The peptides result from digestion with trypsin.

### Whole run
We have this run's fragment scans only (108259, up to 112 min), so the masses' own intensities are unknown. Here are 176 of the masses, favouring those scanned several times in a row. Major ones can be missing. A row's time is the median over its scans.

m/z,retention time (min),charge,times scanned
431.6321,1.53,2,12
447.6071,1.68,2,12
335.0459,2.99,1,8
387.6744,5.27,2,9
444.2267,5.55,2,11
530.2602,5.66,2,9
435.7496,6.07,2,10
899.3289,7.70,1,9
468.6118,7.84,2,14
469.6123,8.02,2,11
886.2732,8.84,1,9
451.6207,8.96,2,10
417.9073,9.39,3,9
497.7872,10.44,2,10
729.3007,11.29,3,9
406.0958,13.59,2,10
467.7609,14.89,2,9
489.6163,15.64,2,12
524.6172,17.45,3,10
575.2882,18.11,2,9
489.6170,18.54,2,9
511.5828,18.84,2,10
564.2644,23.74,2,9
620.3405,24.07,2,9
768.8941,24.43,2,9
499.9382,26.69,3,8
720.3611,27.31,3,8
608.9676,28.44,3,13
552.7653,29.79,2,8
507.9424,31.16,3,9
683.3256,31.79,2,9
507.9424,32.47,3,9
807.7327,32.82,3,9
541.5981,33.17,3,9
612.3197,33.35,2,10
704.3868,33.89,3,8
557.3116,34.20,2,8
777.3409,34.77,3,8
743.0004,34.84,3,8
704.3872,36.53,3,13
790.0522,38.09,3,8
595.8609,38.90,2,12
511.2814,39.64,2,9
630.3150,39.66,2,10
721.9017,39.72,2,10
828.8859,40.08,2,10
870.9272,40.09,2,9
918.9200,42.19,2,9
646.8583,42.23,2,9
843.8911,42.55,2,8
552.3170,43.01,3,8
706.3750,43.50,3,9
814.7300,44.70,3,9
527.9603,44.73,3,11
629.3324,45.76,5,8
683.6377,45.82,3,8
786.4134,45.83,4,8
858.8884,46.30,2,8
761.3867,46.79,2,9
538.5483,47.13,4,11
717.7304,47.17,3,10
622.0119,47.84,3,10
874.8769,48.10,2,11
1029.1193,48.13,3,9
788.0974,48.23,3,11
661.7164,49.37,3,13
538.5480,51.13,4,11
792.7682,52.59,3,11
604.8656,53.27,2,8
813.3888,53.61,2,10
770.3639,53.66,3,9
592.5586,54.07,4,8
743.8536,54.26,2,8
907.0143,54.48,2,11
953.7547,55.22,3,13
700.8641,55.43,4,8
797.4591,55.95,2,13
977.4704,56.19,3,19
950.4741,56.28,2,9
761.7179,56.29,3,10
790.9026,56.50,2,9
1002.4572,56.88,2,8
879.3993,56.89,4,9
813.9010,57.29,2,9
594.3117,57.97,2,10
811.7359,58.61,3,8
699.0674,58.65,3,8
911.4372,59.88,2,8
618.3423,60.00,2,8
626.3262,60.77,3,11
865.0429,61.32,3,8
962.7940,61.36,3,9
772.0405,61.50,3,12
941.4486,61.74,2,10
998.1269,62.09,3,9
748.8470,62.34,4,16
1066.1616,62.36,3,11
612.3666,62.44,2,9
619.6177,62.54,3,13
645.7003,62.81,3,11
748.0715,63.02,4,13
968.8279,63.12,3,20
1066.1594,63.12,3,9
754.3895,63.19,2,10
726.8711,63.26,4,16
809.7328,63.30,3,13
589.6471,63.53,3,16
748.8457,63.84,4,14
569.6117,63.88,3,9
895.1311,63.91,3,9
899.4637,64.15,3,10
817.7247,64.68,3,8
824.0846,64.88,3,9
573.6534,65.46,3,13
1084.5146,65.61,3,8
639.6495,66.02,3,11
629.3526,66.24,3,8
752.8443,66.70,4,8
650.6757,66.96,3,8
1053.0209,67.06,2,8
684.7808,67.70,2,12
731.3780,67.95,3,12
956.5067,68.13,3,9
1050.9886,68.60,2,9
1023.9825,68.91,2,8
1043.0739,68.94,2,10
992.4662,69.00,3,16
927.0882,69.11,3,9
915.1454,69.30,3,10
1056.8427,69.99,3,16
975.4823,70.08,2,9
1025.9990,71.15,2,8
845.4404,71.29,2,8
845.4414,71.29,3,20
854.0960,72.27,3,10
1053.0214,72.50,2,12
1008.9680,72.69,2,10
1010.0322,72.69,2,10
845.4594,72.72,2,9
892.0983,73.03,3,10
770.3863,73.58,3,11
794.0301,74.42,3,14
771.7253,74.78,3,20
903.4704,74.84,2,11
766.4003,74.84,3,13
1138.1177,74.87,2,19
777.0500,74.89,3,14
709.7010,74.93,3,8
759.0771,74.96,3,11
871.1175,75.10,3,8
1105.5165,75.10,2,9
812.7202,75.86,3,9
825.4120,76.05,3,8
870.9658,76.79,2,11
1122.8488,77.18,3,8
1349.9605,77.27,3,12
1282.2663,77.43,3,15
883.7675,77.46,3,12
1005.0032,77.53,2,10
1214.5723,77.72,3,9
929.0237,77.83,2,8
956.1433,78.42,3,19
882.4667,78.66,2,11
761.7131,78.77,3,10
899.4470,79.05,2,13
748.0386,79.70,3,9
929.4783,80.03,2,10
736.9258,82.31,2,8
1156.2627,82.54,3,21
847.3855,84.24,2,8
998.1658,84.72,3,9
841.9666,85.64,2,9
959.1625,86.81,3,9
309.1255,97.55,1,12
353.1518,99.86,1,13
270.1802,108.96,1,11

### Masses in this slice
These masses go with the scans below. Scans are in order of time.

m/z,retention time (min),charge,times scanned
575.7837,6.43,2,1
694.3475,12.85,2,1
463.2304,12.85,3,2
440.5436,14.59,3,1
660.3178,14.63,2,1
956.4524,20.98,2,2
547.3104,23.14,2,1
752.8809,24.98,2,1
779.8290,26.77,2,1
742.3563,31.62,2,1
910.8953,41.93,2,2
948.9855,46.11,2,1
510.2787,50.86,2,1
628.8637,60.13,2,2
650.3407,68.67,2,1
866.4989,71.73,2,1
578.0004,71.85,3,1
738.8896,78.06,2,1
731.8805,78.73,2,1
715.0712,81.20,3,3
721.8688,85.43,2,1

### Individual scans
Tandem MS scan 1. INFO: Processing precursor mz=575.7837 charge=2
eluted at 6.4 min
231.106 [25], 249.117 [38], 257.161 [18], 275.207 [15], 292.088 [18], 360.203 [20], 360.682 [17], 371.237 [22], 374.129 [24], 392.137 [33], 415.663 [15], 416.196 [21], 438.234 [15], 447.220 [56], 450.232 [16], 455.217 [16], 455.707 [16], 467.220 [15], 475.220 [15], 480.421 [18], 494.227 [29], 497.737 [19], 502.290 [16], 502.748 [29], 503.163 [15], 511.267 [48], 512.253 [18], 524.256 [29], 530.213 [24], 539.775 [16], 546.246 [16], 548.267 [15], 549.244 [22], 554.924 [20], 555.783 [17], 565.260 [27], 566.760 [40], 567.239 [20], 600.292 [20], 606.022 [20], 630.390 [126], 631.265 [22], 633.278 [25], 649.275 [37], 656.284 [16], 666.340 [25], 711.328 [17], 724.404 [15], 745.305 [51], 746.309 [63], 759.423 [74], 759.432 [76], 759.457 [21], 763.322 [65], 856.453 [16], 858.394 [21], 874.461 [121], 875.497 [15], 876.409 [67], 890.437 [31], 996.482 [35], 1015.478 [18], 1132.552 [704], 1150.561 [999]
Candidates: {"EFDEKNIQK": "99%"}
Peak annotations: [(502.290, "y4"), (630.390, "y5"), (759.432, "y6"), (874.461, "y7"), (511.267, "y8²⁺"), (649.275, "b5"), (763.322, "b6"), (876.409, "b7"), (257.161, "y2-H2O"), (856.453, "y7-H2O"), (502.748, "y8-NH3²⁺"), (374.129, "b3-H2O"), (631.265, "b5-H2O"), (745.305, "b6-H2O"), (858.394, "b7-H2O"), (494.227, "b8-NH3²⁺"), (1150.561, "precursor")]

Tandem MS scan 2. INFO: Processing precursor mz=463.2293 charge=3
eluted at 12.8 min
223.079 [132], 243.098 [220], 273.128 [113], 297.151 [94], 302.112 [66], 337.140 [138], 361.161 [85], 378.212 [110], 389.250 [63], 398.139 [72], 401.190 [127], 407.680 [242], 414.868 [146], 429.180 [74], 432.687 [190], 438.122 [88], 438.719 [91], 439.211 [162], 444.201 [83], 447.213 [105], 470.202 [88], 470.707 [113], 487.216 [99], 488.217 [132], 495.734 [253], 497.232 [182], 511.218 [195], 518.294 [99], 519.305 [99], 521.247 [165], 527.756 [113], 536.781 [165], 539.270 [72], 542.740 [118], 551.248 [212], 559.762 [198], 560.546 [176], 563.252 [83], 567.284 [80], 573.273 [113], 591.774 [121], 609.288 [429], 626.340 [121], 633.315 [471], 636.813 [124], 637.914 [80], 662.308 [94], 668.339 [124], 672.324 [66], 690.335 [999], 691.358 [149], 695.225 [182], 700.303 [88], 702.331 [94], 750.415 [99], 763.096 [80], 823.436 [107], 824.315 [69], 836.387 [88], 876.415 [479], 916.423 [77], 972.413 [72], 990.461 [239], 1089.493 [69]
Candidates: {"AVVGANWGDEGKGK": "99%"}
Peak annotations: [(389.250, "y4"), (518.294, "y5"), (633.315, "y6"), (690.335, "y7"), (876.415, "y8"), (438.719, "y8²⁺"), (990.461, "y9"), (495.734, "y9²⁺"), (559.762, "y11²⁺"), (609.288, "y12²⁺"), (672.324, "y7-H2O"), (487.216, "y9-NH3²⁺"), (551.248, "y11-NH3²⁺")]

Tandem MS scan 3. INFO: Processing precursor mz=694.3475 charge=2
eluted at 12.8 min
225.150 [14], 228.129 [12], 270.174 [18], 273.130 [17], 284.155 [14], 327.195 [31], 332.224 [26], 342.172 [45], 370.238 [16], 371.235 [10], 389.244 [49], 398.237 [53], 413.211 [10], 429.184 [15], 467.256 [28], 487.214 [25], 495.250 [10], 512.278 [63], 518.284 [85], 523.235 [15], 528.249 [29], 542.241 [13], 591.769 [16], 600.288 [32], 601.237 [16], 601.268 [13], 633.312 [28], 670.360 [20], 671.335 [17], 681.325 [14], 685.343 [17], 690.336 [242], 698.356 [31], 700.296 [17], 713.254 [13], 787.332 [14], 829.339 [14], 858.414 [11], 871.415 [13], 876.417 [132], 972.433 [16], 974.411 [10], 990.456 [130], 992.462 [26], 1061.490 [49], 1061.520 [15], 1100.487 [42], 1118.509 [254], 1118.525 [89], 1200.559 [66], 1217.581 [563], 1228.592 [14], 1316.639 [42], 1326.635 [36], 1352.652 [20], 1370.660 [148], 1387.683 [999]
Same neutral mass as scan 2, in a different charge state and at about the same time. The peaks in common include scan 2's y4, y5, y6, y7, y8 and y9.
Candidates: {"AVVGANWGDEGKGK": "99%"}
Peak annotations: [(332.224, "y3"), (389.244, "y4"), (518.284, "y5"), (633.312, "y6"), (690.336, "y7"), (876.417, "y8"), (990.456, "y9"), (1061.490, "y10"), (1118.525, "y11"), (1217.581, "y12"), (1316.639, "y13"), (270.174, "b3"), (327.195, "b4"), (398.237, "b5"), (512.278, "b6"), (698.356, "b7"), (371.235, "y4-H2O"), (858.414, "y8-H2O"), (972.433, "y9-H2O"), (487.214, "y9-NH3²⁺"), (1100.487, "y11-H2O"), (1200.559, "y12-NH3"), (600.288, "y12-H2O²⁺"), (495.250, "b6-NH3"), (681.325, "b7-NH3"), (370.238, "a5"), (670.360, "a7"), (685.343, "precursor-H2O²⁺"), (1387.683, "precursor"), (342.172, "int VGAN"), (429.184, "int GANW")]

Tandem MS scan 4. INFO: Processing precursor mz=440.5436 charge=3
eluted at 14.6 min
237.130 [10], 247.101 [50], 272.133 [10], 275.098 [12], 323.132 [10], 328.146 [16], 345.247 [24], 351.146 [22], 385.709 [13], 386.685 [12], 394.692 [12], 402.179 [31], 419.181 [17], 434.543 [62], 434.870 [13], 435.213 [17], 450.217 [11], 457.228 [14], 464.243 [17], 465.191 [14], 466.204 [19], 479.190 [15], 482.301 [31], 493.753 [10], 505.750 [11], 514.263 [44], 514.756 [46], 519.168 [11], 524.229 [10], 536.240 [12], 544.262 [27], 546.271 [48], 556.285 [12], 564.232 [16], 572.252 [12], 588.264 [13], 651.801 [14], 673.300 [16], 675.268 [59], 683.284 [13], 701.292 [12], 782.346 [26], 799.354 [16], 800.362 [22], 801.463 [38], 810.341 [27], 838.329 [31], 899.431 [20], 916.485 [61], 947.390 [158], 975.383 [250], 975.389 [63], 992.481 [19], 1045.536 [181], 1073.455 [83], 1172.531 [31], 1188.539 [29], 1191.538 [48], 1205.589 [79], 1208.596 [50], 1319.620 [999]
Candidates: {"(pyro)-QYEDRYHVVK": "99%"}
Peak annotations: [(345.247, "y3"), (482.301, "y4"), (801.463, "y6"), (916.485, "y7"), (1045.536, "y8"), (1208.596, "y9"), (275.098, "b2"), (519.168, "b4"), (675.268, "b5"), (838.329, "b6"), (975.389, "b7"), (514.263, "y8-H2O²⁺"), (514.756, "y8-NH3²⁺"), (479.190, "b7-H2O²⁺"), (247.101, "a2"), (947.390, "a7"), (434.543, "precursor-H2O³⁺"), (434.870, "precursor-NH3³⁺"), (1319.620, "precursor"), (457.228, "int RYH"), (564.232, "int YEDR"), (572.252, "int DRYH")]

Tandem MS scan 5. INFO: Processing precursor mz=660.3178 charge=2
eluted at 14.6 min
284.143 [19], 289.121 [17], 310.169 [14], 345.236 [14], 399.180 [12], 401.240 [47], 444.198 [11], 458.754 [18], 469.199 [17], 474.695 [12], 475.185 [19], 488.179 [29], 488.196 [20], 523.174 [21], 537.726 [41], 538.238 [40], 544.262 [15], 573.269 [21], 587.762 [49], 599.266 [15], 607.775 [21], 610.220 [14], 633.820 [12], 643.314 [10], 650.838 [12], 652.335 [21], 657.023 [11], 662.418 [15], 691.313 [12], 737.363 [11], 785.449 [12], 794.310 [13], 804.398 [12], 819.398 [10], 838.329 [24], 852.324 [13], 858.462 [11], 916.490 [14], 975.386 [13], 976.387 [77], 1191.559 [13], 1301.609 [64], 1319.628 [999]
Same neutral mass as scan 4, at another charge and at about the same time. Recurring here: scan 4's b6, b7 and y7.
Candidates: {"(pyro)-QYEDRYHVVK": "90%"}
Peak annotations: [(401.240, "y6²⁺"), (916.490, "y7"), (838.329, "b6"), (975.386, "b7"), (488.196, "b7²⁺"), (537.726, "b8²⁺"), (1191.559, "y9-NH3"), (1319.628, "precursor")]

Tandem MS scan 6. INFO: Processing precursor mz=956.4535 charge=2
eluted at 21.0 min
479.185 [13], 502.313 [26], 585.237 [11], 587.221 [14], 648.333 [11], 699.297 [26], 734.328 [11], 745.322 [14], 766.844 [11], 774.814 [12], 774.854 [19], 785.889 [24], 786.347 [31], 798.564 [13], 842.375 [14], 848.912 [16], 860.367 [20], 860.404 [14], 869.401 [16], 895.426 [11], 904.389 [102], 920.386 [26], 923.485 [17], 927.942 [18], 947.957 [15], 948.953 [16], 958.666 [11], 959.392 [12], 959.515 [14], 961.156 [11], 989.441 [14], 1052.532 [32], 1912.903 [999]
Candidates: {"NTQTC(cam)GVVEEDKAYGLK": "60%"}
Peak annotations: [(923.485, "y8"), (1052.532, "y9"), (848.912, "y15²⁺"), (860.404, "b8"), (989.441, "b9"), (587.221, "b5-H2O"), (842.375, "b8-H2O"), (947.957, "precursor-NH3²⁺")]

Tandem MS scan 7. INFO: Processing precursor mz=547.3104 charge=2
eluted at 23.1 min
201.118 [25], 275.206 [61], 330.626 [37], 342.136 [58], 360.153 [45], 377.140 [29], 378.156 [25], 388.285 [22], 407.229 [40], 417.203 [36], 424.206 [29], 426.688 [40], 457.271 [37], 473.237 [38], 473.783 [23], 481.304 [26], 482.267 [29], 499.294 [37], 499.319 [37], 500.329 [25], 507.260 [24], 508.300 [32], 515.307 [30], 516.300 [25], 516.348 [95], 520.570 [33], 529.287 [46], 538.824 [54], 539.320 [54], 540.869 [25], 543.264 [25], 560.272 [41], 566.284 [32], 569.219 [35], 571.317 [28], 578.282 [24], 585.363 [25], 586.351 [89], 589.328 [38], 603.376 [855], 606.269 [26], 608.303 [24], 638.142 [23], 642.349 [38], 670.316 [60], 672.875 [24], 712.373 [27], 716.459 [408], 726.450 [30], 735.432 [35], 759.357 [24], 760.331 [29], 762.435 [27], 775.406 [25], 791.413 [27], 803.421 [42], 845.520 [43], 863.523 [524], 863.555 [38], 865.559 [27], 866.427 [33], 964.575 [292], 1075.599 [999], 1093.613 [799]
Candidates: {"ETFLSQLKK": "99%"}
Peak annotations: [(275.206, "y2"), (388.285, "y3"), (516.348, "y4"), (603.376, "y5"), (716.459, "y6"), (863.523, "y7"), (964.575, "y8"), (378.156, "b3"), (578.282, "b5"), (499.319, "y4-NH3"), (585.363, "y5-H2O"), (586.351, "y5-NH3"), (845.520, "y7-H2O"), (473.783, "y8-H2O²⁺"), (360.153, "b3-H2O"), (473.237, "b4-H2O"), (560.272, "b5-H2O"), (1093.613, "precursor"), (457.271, "int SQLK")]

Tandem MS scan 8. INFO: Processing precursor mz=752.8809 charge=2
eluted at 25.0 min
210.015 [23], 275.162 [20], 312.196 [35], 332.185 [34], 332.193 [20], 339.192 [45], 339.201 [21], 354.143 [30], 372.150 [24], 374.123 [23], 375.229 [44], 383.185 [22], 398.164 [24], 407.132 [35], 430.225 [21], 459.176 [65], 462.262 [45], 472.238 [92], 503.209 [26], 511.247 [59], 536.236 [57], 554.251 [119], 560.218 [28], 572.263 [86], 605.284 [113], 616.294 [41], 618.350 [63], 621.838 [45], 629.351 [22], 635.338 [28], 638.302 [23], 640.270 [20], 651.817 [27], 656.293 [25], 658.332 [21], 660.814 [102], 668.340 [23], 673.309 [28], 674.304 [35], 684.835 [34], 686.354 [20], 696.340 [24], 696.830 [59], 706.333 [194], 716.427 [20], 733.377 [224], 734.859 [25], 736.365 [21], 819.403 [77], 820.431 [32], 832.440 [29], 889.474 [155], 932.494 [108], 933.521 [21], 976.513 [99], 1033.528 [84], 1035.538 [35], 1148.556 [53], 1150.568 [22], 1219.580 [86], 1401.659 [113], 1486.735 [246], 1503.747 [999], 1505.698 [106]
Candidates: {"IATADGSGVDGVSVTR": "99%"}
Peak annotations: [(375.229, "y3"), (462.262, "y4"), (618.350, "y6"), (733.377, "y7"), (832.440, "y8"), (889.474, "y9"), (976.513, "y10"), (1033.528, "y11"), (1148.556, "y12"), (1219.580, "y13"), (660.814, "y14²⁺"), (696.340, "y15²⁺"), (472.238, "b5"), (616.294, "b7"), (673.309, "b8"), (651.817, "y14-H2O²⁺"), (339.201, "b4-H2O"), (511.247, "b6-H2O")]

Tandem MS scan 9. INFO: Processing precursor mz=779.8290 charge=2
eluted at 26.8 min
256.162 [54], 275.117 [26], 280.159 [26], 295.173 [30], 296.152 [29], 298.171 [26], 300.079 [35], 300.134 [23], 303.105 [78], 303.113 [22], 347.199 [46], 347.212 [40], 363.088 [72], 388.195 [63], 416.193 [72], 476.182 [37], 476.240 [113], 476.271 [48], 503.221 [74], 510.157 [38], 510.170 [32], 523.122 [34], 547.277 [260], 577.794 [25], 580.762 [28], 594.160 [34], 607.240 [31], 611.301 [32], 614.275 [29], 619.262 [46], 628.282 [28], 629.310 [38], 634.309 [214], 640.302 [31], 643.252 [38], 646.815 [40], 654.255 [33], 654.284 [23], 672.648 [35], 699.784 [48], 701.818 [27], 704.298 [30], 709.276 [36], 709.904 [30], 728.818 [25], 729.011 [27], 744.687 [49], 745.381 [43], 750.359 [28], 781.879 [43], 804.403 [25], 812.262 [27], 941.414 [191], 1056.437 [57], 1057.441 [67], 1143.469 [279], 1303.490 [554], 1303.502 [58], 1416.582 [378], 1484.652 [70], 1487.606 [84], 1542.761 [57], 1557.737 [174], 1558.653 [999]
Candidates: {"AALC(cam)SDC(cam)FSAEATR": "99%"}
Peak annotations: [(347.199, "y3"), (476.240, "y4"), (547.277, "y5"), (634.309, "y6"), (941.414, "y8"), (1056.437, "y9"), (1143.469, "y10"), (1303.502, "y11"), (1416.582, "y12"), (1487.606, "y13"), (256.162, "b3"), (416.193, "b4"), (503.221, "b5"), (643.252, "y11-H2O²⁺"), (699.784, "y12-H2O²⁺"), (388.195, "a4"), (1558.653, "precursor"), (510.157, "int SDC(cam)F"), (523.122, "int C(cam)SDC(cam)"), (1057.441, "y9 M+1")]

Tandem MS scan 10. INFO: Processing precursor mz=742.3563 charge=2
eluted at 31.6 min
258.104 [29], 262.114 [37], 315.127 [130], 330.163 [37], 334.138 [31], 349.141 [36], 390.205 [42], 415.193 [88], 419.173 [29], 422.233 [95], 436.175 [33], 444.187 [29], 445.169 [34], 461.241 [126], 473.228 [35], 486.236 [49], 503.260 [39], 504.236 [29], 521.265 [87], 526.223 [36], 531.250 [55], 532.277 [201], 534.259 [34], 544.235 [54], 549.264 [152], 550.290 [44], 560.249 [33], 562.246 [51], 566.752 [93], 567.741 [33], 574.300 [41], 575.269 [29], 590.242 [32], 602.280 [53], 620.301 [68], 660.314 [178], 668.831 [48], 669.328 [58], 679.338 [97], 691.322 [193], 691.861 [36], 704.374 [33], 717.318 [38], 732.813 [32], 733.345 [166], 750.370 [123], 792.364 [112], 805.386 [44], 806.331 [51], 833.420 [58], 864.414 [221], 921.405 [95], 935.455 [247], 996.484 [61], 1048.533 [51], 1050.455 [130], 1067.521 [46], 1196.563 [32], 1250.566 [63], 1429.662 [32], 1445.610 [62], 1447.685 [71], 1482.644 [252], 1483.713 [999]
Candidates: {"FGGSSLANAEQFQK": "99%"}
Peak annotations: [(422.233, "y3"), (550.290, "y4"), (679.338, "y5"), (750.370, "y6"), (864.414, "y7"), (935.455, "y8"), (1048.533, "y9"), (668.831, "y13²⁺"), (262.114, "b3"), (436.175, "b5"), (549.264, "b6"), (620.301, "b7"), (805.386, "b9"), (660.314, "y13-NH3²⁺"), (531.250, "b6-H2O"), (602.280, "b7-H2O"), (717.318, "b8-NH3"), (521.265, "a6"), (733.345, "precursor-H2O²⁺"), (1483.713, "precursor"), (315.127, "int NAE"), (669.328, "y13²⁺ M+1")]

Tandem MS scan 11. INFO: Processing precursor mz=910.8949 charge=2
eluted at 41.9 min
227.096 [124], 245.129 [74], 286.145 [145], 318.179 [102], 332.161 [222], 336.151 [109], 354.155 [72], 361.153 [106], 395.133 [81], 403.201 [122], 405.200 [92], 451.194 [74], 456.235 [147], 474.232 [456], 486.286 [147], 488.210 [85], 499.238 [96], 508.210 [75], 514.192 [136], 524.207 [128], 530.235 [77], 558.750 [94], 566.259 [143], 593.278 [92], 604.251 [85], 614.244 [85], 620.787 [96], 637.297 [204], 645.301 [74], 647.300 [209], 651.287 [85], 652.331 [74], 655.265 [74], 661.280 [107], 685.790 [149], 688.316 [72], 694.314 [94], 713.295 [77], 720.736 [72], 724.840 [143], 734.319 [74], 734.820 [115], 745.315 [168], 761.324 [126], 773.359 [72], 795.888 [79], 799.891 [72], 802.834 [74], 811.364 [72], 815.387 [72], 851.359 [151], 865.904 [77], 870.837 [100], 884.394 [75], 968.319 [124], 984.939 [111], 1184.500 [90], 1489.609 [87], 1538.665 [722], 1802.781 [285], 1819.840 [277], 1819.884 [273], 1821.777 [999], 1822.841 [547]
Candidates: {"SMIAAYGQDDRVC(cam)AYT": "99%"}
Peak annotations: [(514.192, "y4"), (884.394, "y7"), (1184.500, "y10"), (1489.609, "y13"), (745.315, "y13²⁺"), (332.161, "b3"), (403.201, "b4"), (474.232, "b5"), (637.297, "b6"), (694.314, "b7"), (734.319, "b13²⁺"), (1538.665, "b14"), (851.359, "b15²⁺"), (336.151, "y3-H2O"), (456.235, "b5-H2O"), (645.301, "b12-H2O²⁺"), (761.324, "b14-NH3²⁺"), (395.133, "int C(cam)AY"), (734.820, "b13²⁺ M+1")]

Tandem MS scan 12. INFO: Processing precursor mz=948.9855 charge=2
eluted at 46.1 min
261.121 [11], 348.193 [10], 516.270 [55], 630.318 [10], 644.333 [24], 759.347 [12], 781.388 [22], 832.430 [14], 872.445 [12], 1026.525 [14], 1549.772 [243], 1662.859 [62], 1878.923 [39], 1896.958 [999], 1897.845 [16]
Candidates: {"YALPNAEIMIHQPSGGAK": "90%"}
Peak annotations: [(516.270, "y6"), (644.333, "y7"), (781.388, "y8"), (1549.772, "y15"), (1662.859, "y16"), (348.193, "b3"), (630.318, "b6"), (872.445, "b8"), (1896.958, "precursor")]

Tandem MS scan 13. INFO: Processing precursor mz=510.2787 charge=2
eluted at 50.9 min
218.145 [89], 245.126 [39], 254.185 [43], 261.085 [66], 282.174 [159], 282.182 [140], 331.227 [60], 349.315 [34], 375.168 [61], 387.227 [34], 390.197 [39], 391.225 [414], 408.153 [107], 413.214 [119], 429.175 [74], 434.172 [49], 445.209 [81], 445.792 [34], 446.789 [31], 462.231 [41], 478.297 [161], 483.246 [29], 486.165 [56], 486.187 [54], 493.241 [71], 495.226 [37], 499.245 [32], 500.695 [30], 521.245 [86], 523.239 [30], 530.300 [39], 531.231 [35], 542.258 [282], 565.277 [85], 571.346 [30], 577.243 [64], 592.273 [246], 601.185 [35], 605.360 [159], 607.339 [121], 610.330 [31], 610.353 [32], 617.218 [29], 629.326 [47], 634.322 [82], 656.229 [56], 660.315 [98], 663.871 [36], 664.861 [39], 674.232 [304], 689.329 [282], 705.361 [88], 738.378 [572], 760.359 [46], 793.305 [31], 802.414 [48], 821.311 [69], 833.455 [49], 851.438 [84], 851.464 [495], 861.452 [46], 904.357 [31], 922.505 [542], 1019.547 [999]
Candidates: {"PAIMEFIAK": "99%"}
Peak annotations: [(218.145, "y2"), (331.227, "y3"), (478.297, "y4"), (607.339, "y5"), (738.378, "y6"), (851.464, "y7"), (922.505, "y8"), (282.182, "b3"), (413.214, "b4"), (542.258, "b5"), (689.329, "b6"), (802.414, "b7"), (833.455, "y7-H2O"), (254.185, "a3"), (1019.547, "precursor"), (390.197, "int EFI"), (408.153, "int MEF"), (445.209, "int AIME")]

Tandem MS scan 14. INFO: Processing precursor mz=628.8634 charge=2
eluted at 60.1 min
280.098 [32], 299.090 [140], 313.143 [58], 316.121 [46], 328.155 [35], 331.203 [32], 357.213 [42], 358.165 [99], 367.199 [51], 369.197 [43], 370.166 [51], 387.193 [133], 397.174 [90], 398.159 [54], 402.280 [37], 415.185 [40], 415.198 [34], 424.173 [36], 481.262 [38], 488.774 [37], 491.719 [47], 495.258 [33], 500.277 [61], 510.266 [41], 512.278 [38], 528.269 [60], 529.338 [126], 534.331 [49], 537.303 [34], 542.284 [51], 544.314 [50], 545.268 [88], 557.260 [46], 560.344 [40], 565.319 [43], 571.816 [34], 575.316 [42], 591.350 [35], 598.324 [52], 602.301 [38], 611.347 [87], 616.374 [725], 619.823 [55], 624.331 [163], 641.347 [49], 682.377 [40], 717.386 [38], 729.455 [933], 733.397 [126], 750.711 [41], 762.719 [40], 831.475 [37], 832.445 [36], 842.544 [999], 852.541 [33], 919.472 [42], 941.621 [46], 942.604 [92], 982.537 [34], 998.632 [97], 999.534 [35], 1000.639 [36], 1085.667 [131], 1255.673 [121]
Candidates: {"GNSGVILSQLLR": "98%"}
Peak annotations: [(529.338, "y4"), (616.374, "y5"), (729.455, "y6"), (842.544, "y7"), (941.621, "y8"), (998.632, "y9"), (1085.667, "y10"), (316.121, "b4"), (415.198, "b5"), (528.269, "b6"), (534.331, "y10-H2O²⁺"), (591.350, "y11-H2O²⁺"), (510.266, "b6-H2O"), (624.331, "b7-NH3"), (500.277, "a6"), (357.213, "int SGVI")]

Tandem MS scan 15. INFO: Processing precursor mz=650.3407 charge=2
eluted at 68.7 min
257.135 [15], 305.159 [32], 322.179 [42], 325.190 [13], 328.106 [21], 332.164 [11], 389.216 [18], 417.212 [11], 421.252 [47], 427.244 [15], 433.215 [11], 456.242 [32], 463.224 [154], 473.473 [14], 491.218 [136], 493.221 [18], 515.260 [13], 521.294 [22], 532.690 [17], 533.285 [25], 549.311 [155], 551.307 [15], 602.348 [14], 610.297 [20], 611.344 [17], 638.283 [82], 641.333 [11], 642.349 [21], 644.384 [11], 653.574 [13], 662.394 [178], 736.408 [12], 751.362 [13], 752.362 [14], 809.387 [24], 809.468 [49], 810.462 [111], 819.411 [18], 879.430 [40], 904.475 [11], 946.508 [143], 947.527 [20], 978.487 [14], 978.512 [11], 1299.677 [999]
Candidates: {"(pyro)-QELHFIQVFR": "99%"}
Peak annotations: [(322.179, "y2"), (421.252, "y3"), (549.311, "y4"), (662.394, "y5"), (809.468, "y6"), (946.508, "y7"), (491.218, "b4"), (638.283, "b5"), (751.362, "b6"), (879.430, "b7"), (978.512, "b8"), (305.159, "y2-NH3"), (463.224, "a4"), (610.297, "a5"), (641.333, "precursor-H2O²⁺"), (1299.677, "precursor"), (389.216, "int FIQ")]

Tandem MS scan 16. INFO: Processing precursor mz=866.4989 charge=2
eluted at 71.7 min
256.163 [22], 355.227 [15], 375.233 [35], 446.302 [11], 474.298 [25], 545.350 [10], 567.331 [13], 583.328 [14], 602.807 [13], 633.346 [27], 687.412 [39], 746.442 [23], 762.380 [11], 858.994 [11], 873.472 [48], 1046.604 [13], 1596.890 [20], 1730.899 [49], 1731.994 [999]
Candidates: {"FKVVNVADLLSLQSAK": "90%"}
Peak annotations: [(633.346, "y6"), (746.442, "y7"), (375.233, "b3"), (474.298, "b4"), (687.412, "b6"), (873.472, "b8")]

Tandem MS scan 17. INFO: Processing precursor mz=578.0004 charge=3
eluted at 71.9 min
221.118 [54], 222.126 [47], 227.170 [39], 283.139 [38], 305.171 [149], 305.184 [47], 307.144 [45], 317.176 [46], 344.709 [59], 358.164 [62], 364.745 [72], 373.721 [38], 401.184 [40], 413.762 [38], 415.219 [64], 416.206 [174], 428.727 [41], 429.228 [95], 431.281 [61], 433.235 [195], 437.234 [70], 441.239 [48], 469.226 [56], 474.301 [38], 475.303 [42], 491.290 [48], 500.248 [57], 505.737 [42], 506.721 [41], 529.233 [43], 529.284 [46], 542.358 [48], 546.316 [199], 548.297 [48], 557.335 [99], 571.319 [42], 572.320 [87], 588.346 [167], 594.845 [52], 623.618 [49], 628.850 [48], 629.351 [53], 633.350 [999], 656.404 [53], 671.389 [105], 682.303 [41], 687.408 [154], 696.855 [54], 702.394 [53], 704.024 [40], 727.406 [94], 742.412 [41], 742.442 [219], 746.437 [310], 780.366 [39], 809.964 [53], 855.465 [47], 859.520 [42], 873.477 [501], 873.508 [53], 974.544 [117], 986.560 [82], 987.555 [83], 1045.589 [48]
Same neutral mass as scan 16, in a different charge state and at about the same time. Recurring here: that scan's b4, b6, b8, y6 and y7.
Candidates: {"FKVVNVADLLSLQSAK": "99%"}
Peak annotations: [(305.184, "y3"), (433.235, "y4"), (546.316, "y5"), (633.350, "y6"), (317.176, "y6²⁺"), (746.437, "y7"), (373.721, "y7²⁺"), (859.520, "y8"), (974.544, "y9"), (1045.589, "y10"), (474.301, "b4"), (588.346, "b5"), (687.408, "b6"), (873.477, "b8"), (437.234, "b8²⁺"), (986.560, "b9"), (415.219, "y4-H2O"), (416.206, "y4-NH3"), (529.284, "y5-NH3"), (571.319, "b5-NH3"), (855.465, "b8-H2O"), (428.727, "b8-NH3²⁺"), (572.320, "precursor-NH3³⁺"), (429.228, "int DLLS")]

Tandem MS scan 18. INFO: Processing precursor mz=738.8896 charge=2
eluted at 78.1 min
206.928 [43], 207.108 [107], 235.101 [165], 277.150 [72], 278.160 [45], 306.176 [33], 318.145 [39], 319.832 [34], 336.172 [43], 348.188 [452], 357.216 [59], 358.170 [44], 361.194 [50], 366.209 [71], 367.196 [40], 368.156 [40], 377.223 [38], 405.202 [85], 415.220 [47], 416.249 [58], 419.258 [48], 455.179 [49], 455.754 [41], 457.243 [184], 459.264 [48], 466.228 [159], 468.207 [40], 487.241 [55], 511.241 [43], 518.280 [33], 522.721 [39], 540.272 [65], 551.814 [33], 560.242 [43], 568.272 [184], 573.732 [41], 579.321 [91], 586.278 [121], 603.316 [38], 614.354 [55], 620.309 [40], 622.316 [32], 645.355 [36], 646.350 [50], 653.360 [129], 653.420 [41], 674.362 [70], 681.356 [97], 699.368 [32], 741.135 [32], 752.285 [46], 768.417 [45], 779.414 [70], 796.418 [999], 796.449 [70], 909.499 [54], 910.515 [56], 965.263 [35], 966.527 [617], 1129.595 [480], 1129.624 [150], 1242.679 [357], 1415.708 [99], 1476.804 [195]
Candidates: no confident match

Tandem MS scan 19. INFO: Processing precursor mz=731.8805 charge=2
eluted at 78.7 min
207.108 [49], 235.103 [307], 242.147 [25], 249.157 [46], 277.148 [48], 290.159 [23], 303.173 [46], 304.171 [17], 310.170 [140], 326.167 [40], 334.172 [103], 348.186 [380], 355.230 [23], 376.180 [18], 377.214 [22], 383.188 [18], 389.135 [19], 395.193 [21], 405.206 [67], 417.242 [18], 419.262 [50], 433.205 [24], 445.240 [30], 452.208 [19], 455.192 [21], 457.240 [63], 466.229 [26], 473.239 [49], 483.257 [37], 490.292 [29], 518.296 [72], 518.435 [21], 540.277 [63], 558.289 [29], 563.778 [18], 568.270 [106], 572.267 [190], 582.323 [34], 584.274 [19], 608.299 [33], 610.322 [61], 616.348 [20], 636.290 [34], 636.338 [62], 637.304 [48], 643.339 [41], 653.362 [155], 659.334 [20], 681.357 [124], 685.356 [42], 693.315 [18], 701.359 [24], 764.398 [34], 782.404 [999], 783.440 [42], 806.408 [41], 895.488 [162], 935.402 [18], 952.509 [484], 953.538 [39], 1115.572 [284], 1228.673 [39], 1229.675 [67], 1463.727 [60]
Candidates: {"AYLYGLPLDFYK": "99%"}
Peak annotations: [(310.170, "y2"), (457.240, "y3"), (572.267, "y4"), (685.356, "y5"), (782.404, "y6"), (895.488, "y7"), (952.509, "y8"), (1115.572, "y9"), (558.289, "y9²⁺"), (1228.673, "y10"), (235.103, "b2"), (348.186, "b3"), (568.270, "b5"), (681.357, "b6"), (764.398, "y6-H2O"), (383.188, "y6-NH3²⁺"), (207.108, "a2"), (540.277, "a5"), (653.362, "a6"), (326.167, "int PLD"), (334.172, "int LYG"), (473.239, "int PLDF")]

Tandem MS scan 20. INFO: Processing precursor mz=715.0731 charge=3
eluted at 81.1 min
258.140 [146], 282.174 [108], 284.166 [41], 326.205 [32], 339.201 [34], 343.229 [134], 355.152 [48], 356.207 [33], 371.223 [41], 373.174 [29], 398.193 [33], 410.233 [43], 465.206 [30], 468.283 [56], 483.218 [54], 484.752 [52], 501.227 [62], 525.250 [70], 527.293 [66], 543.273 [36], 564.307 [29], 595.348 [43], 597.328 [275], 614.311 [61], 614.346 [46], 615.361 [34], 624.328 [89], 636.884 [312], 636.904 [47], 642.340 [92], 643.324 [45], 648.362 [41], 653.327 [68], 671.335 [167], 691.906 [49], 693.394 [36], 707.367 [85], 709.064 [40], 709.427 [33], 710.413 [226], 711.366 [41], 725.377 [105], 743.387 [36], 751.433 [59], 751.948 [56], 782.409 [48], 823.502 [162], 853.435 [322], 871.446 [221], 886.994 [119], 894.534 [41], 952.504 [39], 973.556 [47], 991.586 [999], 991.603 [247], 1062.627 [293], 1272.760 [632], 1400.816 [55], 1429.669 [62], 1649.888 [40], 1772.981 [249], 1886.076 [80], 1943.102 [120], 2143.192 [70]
Candidates: {"SLGIGDVTQPLAPAIIEALHK": "99%"}
Peak annotations: [(284.166, "y2"), (468.283, "y4"), (597.328, "y5"), (710.413, "y6"), (823.502, "y7"), (894.534, "y8"), (991.586, "y9"), (1062.627, "y10"), (1272.760, "y12"), (636.884, "y12²⁺"), (1400.816, "y13"), (751.433, "y14²⁺"), (1772.981, "y17"), (886.994, "y17²⁺"), (1886.076, "y18"), (1943.102, "y19"), (648.362, "y19³⁺"), (258.140, "b3"), (371.223, "b4"), (543.273, "b6"), (642.340, "b7"), (743.387, "b8"), (871.446, "b9"), (693.394, "y6-NH3"), (691.906, "y13-H2O²⁺"), (410.233, "b5-H2O"), (624.328, "b7-H2O"), (725.377, "b8-H2O"), (853.435, "b9-H2O"), (343.229, "a4"), (614.346, "a7"), (709.064, "precursor-H2O³⁺"), (2143.192, "precursor"), (339.201, "int QPL")]

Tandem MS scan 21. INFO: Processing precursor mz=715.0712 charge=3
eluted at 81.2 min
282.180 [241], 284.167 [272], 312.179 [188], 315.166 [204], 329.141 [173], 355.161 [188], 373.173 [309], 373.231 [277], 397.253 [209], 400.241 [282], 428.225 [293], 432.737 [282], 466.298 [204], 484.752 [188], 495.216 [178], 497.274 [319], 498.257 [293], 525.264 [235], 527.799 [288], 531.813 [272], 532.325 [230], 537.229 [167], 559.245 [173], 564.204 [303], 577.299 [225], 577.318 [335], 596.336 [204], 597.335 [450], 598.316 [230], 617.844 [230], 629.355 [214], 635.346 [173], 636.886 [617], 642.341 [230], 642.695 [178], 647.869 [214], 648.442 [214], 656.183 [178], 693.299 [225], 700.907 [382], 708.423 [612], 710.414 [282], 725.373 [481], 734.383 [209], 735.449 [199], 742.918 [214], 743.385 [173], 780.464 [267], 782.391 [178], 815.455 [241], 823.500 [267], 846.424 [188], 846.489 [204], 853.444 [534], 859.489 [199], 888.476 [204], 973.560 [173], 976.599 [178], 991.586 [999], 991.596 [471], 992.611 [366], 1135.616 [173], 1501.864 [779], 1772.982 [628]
Same precursor as scan 20 and at about the same time. Recurring here: that scan's b8, y2, y5, y6, y7, y9, y12²⁺ and y17.
Candidates: {"SLGIGDVTQPLAPAIIEALHK": "99%"}
Peak annotations: [(284.167, "y2"), (397.253, "y3"), (597.335, "y5"), (710.414, "y6"), (823.500, "y7"), (991.596, "y9"), (531.813, "y10²⁺"), (636.886, "y12²⁺"), (700.907, "y13²⁺"), (1501.864, "y14"), (1772.982, "y17"), (629.355, "y18³⁺"), (642.341, "b7"), (743.385, "b8"), (973.560, "y9-H2O"), (742.918, "y14-NH3²⁺"), (525.264, "b6-H2O"), (725.373, "b8-H2O"), (853.444, "b9-H2O"), (1135.616, "b12-NH3"), (282.180, "int PLA")]

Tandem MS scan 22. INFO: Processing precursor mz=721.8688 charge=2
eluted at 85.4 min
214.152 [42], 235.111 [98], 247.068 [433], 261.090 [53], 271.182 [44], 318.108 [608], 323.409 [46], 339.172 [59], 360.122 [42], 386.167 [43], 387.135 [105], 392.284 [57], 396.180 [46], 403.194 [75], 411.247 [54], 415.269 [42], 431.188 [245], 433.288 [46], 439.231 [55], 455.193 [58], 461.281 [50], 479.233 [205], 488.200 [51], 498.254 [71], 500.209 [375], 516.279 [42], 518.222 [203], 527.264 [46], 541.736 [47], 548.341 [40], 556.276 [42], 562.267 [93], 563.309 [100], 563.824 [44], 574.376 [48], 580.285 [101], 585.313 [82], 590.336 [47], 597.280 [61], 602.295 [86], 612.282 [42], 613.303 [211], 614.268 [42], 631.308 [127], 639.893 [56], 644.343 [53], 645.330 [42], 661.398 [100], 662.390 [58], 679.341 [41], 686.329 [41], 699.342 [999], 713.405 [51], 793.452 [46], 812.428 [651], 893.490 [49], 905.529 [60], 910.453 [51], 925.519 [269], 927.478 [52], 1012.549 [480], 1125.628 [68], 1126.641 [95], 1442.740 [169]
Candidates: {"DMALSILPHLMTT": "99%"}
Peak annotations: [(602.295, "y5"), (699.342, "y6"), (812.428, "y7"), (925.519, "y8"), (1012.549, "y9"), (1125.628, "y10"), (563.309, "y10²⁺"), (318.108, "b3"), (431.188, "b4"), (518.222, "b5"), (631.308, "b6"), (500.209, "b5-H2O"), (613.303, "b6-H2O"), (461.281, "int ILPH"), (580.285, "int PHLMT"), (1126.641, "y10 M+1")]

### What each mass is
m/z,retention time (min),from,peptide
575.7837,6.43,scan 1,EFDEKNIQK
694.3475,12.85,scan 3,AVVGANWGDEGKGK
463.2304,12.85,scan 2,AVVGANWGDEGKGK
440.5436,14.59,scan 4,(pyro)-QYEDRYHVVK
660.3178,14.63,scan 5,(pyro)-QYEDRYHVVK
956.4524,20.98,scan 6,NTQTC(cam)GVVEEDKAYGLK (uncertain)
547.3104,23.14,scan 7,ETFLSQLKK
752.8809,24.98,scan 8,IATADGSGVDGVSVTR
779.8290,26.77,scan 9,AALC(cam)SDC(cam)FSAEATR
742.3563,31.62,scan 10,FGGSSLANAEQFQK
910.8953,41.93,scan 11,SMIAAYGQDDRVC(cam)AYT
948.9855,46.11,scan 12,YALPNAEIMIHQPSGGAK
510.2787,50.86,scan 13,PAIMEFIAK
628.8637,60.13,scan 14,GNSGVILSQLLR
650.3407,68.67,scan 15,(pyro)-QELHFIQVFR
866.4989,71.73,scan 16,FKVVNVADLLSLQSAK
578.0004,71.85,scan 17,FKVVNVADLLSLQSAK
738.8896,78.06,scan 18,no label
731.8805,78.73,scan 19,AYLYGLPLDFYK
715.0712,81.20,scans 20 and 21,SLGIGDVTQPLAPAIIEALHK
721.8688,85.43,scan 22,DMALSILPHLMTT